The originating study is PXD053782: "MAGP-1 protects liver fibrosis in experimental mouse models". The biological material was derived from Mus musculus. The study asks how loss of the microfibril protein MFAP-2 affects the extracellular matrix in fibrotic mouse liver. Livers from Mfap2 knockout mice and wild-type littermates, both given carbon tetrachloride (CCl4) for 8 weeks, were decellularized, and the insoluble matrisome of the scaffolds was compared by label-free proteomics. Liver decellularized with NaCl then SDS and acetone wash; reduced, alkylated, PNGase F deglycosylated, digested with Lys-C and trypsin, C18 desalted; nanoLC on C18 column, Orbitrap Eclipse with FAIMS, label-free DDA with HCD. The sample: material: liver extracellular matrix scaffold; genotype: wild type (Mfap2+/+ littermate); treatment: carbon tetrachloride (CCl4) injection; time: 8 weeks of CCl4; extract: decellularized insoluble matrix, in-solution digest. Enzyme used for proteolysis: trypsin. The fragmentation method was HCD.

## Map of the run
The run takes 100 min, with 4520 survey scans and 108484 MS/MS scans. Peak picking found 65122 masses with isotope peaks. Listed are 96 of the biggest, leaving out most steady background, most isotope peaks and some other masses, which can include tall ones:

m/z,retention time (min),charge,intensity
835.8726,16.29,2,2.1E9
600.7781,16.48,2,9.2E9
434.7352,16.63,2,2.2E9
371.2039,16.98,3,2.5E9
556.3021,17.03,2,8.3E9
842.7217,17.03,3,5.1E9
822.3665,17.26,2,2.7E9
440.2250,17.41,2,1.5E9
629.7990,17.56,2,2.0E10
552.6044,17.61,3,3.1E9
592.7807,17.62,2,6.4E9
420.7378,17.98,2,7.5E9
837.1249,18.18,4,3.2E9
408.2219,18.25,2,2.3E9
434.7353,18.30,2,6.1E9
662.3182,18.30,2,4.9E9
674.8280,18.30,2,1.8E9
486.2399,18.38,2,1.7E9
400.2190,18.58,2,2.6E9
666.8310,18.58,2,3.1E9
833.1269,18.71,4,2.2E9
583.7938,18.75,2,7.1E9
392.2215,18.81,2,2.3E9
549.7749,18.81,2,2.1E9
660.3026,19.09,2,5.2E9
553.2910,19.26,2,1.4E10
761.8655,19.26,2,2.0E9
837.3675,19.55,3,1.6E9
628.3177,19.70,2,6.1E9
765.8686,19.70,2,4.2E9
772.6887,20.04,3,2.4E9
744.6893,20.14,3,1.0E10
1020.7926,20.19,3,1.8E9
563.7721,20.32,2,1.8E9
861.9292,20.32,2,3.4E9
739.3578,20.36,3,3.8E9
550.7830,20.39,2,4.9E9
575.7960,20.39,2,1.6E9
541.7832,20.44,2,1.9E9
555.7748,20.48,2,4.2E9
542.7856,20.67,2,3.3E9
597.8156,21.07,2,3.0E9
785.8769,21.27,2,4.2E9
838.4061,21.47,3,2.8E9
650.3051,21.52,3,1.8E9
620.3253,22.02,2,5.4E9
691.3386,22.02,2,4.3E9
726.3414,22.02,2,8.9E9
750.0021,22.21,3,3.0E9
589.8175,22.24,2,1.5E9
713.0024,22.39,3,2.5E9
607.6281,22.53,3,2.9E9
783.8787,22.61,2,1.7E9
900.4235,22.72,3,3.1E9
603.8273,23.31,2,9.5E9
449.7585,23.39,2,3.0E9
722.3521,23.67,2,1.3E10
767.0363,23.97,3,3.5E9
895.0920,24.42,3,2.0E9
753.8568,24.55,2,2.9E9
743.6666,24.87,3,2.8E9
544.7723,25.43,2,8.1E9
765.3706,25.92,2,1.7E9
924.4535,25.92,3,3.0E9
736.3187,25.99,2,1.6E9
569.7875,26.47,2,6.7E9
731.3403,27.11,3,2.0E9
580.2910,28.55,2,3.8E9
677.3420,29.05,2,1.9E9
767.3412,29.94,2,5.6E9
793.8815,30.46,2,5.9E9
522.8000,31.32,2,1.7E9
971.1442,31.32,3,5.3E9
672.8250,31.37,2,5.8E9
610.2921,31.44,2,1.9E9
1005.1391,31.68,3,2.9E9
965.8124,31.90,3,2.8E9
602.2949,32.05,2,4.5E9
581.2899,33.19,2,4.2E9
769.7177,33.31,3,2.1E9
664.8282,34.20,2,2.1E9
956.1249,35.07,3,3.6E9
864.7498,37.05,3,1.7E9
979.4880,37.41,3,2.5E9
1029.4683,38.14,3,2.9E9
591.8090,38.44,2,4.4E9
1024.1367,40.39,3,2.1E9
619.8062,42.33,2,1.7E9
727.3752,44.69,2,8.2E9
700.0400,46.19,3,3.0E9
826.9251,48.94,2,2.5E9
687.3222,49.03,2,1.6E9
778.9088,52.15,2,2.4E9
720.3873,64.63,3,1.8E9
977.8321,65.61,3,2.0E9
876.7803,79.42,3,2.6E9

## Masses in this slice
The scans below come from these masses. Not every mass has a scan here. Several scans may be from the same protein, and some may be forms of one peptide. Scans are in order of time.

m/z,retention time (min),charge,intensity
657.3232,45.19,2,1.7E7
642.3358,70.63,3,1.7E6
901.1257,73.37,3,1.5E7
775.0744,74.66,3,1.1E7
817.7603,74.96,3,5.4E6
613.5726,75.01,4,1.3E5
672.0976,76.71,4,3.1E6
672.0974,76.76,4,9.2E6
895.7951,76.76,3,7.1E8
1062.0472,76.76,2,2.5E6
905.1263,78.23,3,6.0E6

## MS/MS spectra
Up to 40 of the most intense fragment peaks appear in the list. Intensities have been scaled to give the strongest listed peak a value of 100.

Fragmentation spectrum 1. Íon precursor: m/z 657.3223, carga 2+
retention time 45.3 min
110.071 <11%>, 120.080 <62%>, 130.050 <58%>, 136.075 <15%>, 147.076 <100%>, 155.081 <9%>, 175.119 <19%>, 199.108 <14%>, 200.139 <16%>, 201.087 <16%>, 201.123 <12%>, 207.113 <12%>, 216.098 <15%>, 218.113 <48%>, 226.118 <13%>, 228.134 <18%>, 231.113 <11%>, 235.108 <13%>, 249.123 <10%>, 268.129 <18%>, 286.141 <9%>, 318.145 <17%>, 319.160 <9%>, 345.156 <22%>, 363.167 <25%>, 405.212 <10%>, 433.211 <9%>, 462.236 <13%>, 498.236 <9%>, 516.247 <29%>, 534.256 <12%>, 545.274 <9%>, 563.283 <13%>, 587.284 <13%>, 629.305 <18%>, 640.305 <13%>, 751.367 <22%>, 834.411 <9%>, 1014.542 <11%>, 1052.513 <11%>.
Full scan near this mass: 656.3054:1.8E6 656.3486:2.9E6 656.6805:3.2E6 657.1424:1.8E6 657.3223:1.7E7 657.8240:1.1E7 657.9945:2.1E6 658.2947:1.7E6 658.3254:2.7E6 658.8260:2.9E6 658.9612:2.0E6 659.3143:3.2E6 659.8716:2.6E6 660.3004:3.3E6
Putative peptide: FSQVTPTSFTAQ
Reliability: 0.99
From: Fibronectin (Fn1, P11276)
Fragment matches: 147.076 y1 | 120.080 imm(F) | 130.050 y1-NH3 | 218.113 y2 | 363.167 b3 | 751.367 y7 | 345.156 b3-H2O | 268.129 internal PTS-H2O | 228.134 internal QV | 200.139 internal QV-CO | 201.087 y2-NH3 | 216.098 internal SQ | 199.108 internal TP | 235.108 b2 | 462.236 b4 | 563.283 b5 | 534.256 internal PTSFT | 201.123 internal VT | 207.113 a2 | 231.113 internal FT-H2O | 249.123 internal FT | 319.160 y3 | 545.274 b5-H2O | 433.211 internal PTSF | 286.141 internal PTS

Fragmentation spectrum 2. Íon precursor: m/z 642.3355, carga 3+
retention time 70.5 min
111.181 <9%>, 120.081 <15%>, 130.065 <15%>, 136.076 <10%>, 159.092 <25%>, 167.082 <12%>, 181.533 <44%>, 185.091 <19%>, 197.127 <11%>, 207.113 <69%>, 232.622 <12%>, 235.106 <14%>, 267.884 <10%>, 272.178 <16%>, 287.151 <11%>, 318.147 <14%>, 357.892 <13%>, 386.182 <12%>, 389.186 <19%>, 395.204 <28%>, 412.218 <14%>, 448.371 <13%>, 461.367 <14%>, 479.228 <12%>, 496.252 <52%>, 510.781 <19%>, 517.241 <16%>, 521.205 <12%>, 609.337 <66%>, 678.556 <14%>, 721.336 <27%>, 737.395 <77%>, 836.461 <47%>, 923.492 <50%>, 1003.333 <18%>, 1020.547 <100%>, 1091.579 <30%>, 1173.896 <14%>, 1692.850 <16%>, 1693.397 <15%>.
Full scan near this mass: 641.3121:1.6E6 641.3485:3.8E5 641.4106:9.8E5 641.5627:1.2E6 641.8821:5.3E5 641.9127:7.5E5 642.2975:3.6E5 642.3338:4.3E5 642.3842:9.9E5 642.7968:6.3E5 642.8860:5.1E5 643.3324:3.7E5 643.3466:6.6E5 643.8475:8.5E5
Putative peptide: SFTAQWIAPSVQLTGYR
Reliability: 0.99
From: Fibronectin (Fn1, P11276)
Fragment matches: 1020.547 y9 | 737.395 y6 | 207.113 a2 | 609.337 y5 | 496.252 y4 | 923.492 y8 | 836.461 y7 | 1091.579 y10 | 395.204 y3 | 721.336 b6 | 159.092 imm(W) | 389.186 b4-H2O | 185.091 internal PS | 510.781 y9²⁺ | 517.241 b5-H2O | 120.081 imm(F) | 235.106 b2 | 412.218 internal PSVQ | 318.147 b3-H2O | 479.228 y4-NH3 | 386.182 internal AQW | 167.082 internal PS-H2O | 136.076 imm(Y)

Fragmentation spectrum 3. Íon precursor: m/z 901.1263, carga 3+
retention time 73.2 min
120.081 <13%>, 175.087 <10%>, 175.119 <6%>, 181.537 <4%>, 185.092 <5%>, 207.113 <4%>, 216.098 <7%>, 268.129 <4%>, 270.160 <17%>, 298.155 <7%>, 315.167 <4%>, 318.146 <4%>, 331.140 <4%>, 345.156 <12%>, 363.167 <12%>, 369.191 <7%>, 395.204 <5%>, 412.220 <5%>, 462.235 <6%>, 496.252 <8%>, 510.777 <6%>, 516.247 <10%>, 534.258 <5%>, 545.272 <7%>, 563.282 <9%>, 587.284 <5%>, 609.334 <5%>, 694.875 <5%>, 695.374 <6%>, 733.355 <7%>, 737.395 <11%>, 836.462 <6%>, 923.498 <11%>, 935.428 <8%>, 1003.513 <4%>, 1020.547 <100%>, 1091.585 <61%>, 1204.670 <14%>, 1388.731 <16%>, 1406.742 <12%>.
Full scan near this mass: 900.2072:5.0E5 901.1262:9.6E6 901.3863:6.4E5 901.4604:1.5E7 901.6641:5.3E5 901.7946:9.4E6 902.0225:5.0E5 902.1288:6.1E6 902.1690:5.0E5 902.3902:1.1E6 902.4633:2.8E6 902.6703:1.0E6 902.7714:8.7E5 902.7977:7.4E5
Relative to scan 2, the neutral mass is about 776.37 Da heavier. The peaks in common include that scan's y4, y5, y6, y7, y8, y9, y9²⁺ and y10.
Putative peptide: FSQVTPTSFTAQW(+15.99)IAPSVQLTGYR
Reliability: 0.80
Alternative assignments: FSQVTP(+15.99)TSFTAQWIAPSVQLTGYR (confidence 0.05)
From: Fibronectin (Fn1, P11276)
Fragment matches for the first candidate: 1020.547 y9 | 1091.585 y10 | 1388.731 y12-H2O | 1204.670 y11 | 120.081 imm(F) | 345.156 b3-H2O | 363.167 b3 | 1406.742 y12 | 923.498 y8 | 737.395 y6 | 563.282 b5 | 496.252 y4 | 545.272 b5-H2O | 216.098 internal SQ | 510.777 y9²⁺ | 462.235 b4 | 175.119 y1 | 695.374 y12-H2O²⁺ M+1 | 836.462 y7 | 694.875 y12-H2O²⁺ | 609.334 y5 | 412.220 internal PSVQ | 185.092 internal PS | 395.204 y3 | 534.258 internal PTSFT | 1003.513 y9-NH3 | 331.140 internal QW(+15.99) | 315.167 internal SQV | 207.113 a2

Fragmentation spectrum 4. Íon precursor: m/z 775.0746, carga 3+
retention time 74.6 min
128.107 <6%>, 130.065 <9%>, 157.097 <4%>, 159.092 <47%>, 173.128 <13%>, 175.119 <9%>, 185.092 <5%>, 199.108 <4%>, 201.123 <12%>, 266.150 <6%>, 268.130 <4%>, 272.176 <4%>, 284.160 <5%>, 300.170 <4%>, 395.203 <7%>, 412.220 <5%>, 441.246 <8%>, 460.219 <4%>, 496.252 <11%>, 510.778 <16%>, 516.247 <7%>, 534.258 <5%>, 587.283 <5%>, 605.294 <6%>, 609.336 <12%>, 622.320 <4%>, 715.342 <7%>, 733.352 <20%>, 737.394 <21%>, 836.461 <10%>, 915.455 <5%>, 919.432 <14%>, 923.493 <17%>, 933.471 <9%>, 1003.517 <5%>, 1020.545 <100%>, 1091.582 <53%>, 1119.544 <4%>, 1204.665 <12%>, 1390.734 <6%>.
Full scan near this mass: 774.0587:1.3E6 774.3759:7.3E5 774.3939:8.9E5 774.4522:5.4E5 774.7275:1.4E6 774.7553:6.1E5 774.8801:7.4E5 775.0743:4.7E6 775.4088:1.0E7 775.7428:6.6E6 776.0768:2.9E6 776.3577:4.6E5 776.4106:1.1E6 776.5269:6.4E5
Relative to scan 2, this peptide measures about 398.22 Da heavier. Shared peaks include scan 2's y4, y5, y6, y7, y8, y9, y9²⁺ and y10. Shifted by that mass: that scan's b6 to 1119.544 (b10 here).
Putative peptide: VTPTSFTAQWIAPSVQLTGYR
Reliability: 0.99
From: Fibronectin (Fn1, P11276)
Fragment matches: 1020.545 y9 | 1091.582 y10 | 159.092 imm(W) | 737.394 y6 | 923.493 y8 | 510.778 y9²⁺ | 173.128 a2 | 609.336 y5 | 1204.665 y11 | 201.123 b2 | 496.252 y4 | 836.461 y7 | 175.119 y1 | 933.471 b9 | 395.203 y3 | 605.294 internal PTSFTA | 1390.734 y12 | 266.150 internal PSV-H2O | 185.092 internal PS | 412.220 internal PSVQ | 915.455 b9-H2O | 534.258 internal PTSFT | 284.160 internal PSV | 1003.517 y9-NH3 | 1119.544 b10 | 272.176 internal WI-CO | 199.108 internal TP | 300.170 internal WI | 157.097 internal PS-CO

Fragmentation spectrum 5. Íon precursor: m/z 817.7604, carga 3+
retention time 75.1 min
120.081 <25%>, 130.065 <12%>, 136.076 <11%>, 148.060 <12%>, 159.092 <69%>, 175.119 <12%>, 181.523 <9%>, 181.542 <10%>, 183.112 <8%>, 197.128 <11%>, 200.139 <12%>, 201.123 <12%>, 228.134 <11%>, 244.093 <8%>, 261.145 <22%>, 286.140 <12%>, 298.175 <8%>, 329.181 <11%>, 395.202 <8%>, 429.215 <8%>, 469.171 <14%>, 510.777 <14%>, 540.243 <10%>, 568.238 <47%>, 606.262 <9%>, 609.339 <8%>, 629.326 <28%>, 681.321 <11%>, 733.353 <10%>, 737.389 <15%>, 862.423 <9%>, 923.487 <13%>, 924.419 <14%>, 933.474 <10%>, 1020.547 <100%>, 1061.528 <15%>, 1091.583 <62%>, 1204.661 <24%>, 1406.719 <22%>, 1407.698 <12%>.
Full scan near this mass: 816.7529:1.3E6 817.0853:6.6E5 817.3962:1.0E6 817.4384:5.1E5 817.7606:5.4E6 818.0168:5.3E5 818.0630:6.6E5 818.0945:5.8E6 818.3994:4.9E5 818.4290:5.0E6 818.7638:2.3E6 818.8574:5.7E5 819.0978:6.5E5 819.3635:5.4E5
Against scan 4, this peptide measures about 128.06 Da heavier. Recurring here: scan 4's y3, y5, y6, y8, y9, y9²⁺, y10 and y11. Shifted by that mass: scan 4's b2 to 329.181 (b3 here), b9 to 1061.528 (b10 here).
Putative peptide: QVTPTSFTAQWIAPSVQLTGYR
Reliability: 0.99
From: Fibronectin (Fn1, P11276)
Fragment matches: 1020.547 y9 | 159.092 imm(W) | 1091.583 y10 | 120.081 imm(F) | 1204.661 y11 | 1061.528 b10 | 737.389 y6 | 510.777 y9²⁺ | 923.487 y8 | 286.140 internal PTS | 175.119 y1 | 200.139 a2 | 201.123 internal VT | 329.181 b3 | 136.076 imm(Y) | 228.134 b2 | 933.474 b9 | 862.423 b8 | 183.112 internal VT-H2O | 395.202 y3 | 298.175 internal VTP | 609.339 y5

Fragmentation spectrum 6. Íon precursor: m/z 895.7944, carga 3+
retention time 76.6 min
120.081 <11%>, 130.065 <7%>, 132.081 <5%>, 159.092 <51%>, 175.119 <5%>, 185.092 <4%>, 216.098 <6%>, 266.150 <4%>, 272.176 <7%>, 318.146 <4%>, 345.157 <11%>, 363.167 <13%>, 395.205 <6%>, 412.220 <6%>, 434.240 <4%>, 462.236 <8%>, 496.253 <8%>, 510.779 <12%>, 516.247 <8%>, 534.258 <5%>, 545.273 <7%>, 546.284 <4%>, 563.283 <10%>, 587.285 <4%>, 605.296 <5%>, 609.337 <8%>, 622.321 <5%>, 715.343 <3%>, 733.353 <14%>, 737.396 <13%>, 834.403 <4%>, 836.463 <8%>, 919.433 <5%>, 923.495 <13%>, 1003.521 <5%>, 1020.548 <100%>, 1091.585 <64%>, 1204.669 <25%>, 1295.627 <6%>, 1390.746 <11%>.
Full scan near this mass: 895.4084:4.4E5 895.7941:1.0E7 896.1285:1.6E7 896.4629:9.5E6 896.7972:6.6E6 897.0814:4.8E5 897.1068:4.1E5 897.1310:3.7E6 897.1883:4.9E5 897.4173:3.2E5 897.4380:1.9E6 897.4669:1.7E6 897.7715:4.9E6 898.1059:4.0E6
Against scan 5, the neutral mass is about 234.10 Da heavier. Recurring here: scan 5's y3, y5, y6, y8, y9, y9²⁺, y10 and y11. Shifted by that mass: that scan's b2 to 462.236 (b4 here), b3 to 563.283 (b5 here), b10 to 1295.627 (b12 here).
Putative peptide: FSQVTPTSFTAQWIAPSVQLTGYR
Reliability: 0.99
From: Fibronectin (Fn1, P11276)
Fragment matches: 1020.548 y9 | 1091.585 y10 | 159.092 imm(W) | 1204.669 y11 | 363.167 b3 | 737.396 y6 | 923.495 y8 | 510.779 y9²⁺ | 120.081 imm(F) | 1390.746 y12 | 345.157 b3-H2O | 563.283 b5 | 496.253 y4 | 609.337 y5 | 836.463 y7 | 462.236 b4 | 545.273 b5-H2O | 395.205 y3 | 412.220 internal PSVQ | 1295.627 b12 | 216.098 internal SQ | 175.119 y1 | 534.258 internal PTSFT | 1003.521 y9-NH3 | 605.296 internal PTSFTA | 185.092 internal PS | 434.240 a4

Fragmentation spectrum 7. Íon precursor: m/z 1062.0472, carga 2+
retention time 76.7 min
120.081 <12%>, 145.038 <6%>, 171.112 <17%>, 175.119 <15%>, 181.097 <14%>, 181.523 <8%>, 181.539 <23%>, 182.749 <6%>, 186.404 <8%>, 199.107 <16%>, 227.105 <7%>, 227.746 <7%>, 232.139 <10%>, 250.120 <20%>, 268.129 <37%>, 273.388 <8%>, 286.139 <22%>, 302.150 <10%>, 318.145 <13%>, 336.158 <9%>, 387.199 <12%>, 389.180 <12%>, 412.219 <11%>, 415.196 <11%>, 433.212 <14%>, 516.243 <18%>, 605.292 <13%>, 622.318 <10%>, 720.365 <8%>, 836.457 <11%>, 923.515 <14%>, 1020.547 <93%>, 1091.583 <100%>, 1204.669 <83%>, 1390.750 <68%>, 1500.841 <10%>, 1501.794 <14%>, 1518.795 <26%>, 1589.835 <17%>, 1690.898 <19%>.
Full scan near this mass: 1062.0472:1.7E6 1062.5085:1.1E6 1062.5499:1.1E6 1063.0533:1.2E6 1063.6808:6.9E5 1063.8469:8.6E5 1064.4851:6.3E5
Relative to scan 2, this peptide measures about 198.10 Da heavier. Shared peaks include scan 2's y7, y9 and y10. Moved by the same mass: that scan's b2 to 433.212 (b4 here).
Putative peptide: PTSFTAQWIAPSVQLTGYR
Reliability: 0.99
From: Fibronectin (Fn1, P11276)
Fragment matches: 1091.583 y10 | 1020.547 y9 | 1204.669 y11 | 1390.750 y12 | 268.129 b3-H2O | 1518.795 y13 | 286.139 b3 | 1690.898 y15 | 516.243 b5-H2O | 171.112 a2 | 1589.835 y14 | 199.107 b2 | 175.119 y1 | 1501.794 y13-NH3 | 433.212 b4 | 181.097 b2-H2O | 605.292 b6 | 318.145 internal TSF-H2O | 120.081 imm(F) | 836.457 y7 | 415.196 b4-H2O | 412.219 internal PSVQ | 336.158 internal TSF | 720.365 y6-NH3

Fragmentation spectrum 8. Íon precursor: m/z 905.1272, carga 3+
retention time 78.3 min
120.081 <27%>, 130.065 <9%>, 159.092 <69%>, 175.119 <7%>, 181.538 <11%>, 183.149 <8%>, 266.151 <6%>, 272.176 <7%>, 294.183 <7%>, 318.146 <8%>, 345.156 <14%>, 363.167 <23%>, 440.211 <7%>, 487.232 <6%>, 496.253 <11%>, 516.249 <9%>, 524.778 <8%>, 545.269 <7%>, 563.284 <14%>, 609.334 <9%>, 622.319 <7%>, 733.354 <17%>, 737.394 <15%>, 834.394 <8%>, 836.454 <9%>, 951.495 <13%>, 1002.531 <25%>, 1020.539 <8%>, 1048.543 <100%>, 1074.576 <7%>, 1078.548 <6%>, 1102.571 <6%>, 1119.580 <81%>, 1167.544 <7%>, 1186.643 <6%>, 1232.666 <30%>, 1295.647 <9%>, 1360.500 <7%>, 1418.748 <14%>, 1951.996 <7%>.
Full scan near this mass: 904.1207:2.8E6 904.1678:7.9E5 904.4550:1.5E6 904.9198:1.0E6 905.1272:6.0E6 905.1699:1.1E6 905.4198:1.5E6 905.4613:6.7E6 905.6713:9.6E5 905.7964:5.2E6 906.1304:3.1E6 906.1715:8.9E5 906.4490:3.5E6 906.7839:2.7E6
Compared with scan 6, the neutral mass is about 28.00 Da heavier. The peaks in common include that scan's b3, b5, y1, y4, y5, y6 and y7. Moved by the same mass, divided by the ion's charge: scan 6's y8 to 951.495, y9 to 1048.543, y9²⁺ to 524.778, y10 to 1119.580, y11 to 1232.666.
Putative peptide: FSQVTPTSFTAQWIAPS(+27.99)VQLTGYR
Reliability: 0.90
From: Fibronectin (Fn1, P11276)
Fragment matches: 1048.543 y9 | 1119.580 y10 | 159.092 imm(W) | 1232.666 y11 | 120.081 imm(F) | 363.167 b3 | 737.394 y6 | 563.284 b5 | 1418.748 y12 | 345.156 b3-H2O | 951.495 y8 | 496.253 y4 | 836.454 y7 | 609.334 y5 | 524.778 y9²⁺ | 545.269 b5-H2O | 175.119 y1 | 487.232 internal TAQW

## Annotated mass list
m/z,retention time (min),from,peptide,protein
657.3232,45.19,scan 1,FSQVTPTSFTAQ,Fn1
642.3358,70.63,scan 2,SFTAQWIAPSVQLTGYR,Fn1
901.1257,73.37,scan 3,FSQVTPTSFTAQW(+15.99)IAPSVQLTGYR (site uncertain),Fn1
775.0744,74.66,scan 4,VTPTSFTAQWIAPSVQLTGYR,Fn1
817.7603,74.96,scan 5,QVTPTSFTAQWIAPSVQLTGYR,Fn1
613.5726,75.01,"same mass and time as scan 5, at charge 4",QVTPTSFTAQWIAPSVQLTGYR,Fn1
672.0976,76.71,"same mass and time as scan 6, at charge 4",FSQVTPTSFTAQWIAPSVQLTGYR,Fn1
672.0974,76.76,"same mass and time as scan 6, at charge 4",FSQVTPTSFTAQWIAPSVQLTGYR,Fn1
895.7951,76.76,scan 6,FSQVTPTSFTAQWIAPSVQLTGYR,Fn1
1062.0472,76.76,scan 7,PTSFTAQWIAPSVQLTGYR,Fn1
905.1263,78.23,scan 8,FSQVTPTSFTAQWIAPS(+27.99)VQLTGYR,Fn1

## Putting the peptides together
- Scans 1, 2, 3, 4, 5, 6, 7 and 8: 6 peptides of Fibronectin (Fn1, P11276). These scans cover residues 1820-1843 of its 2477 residues.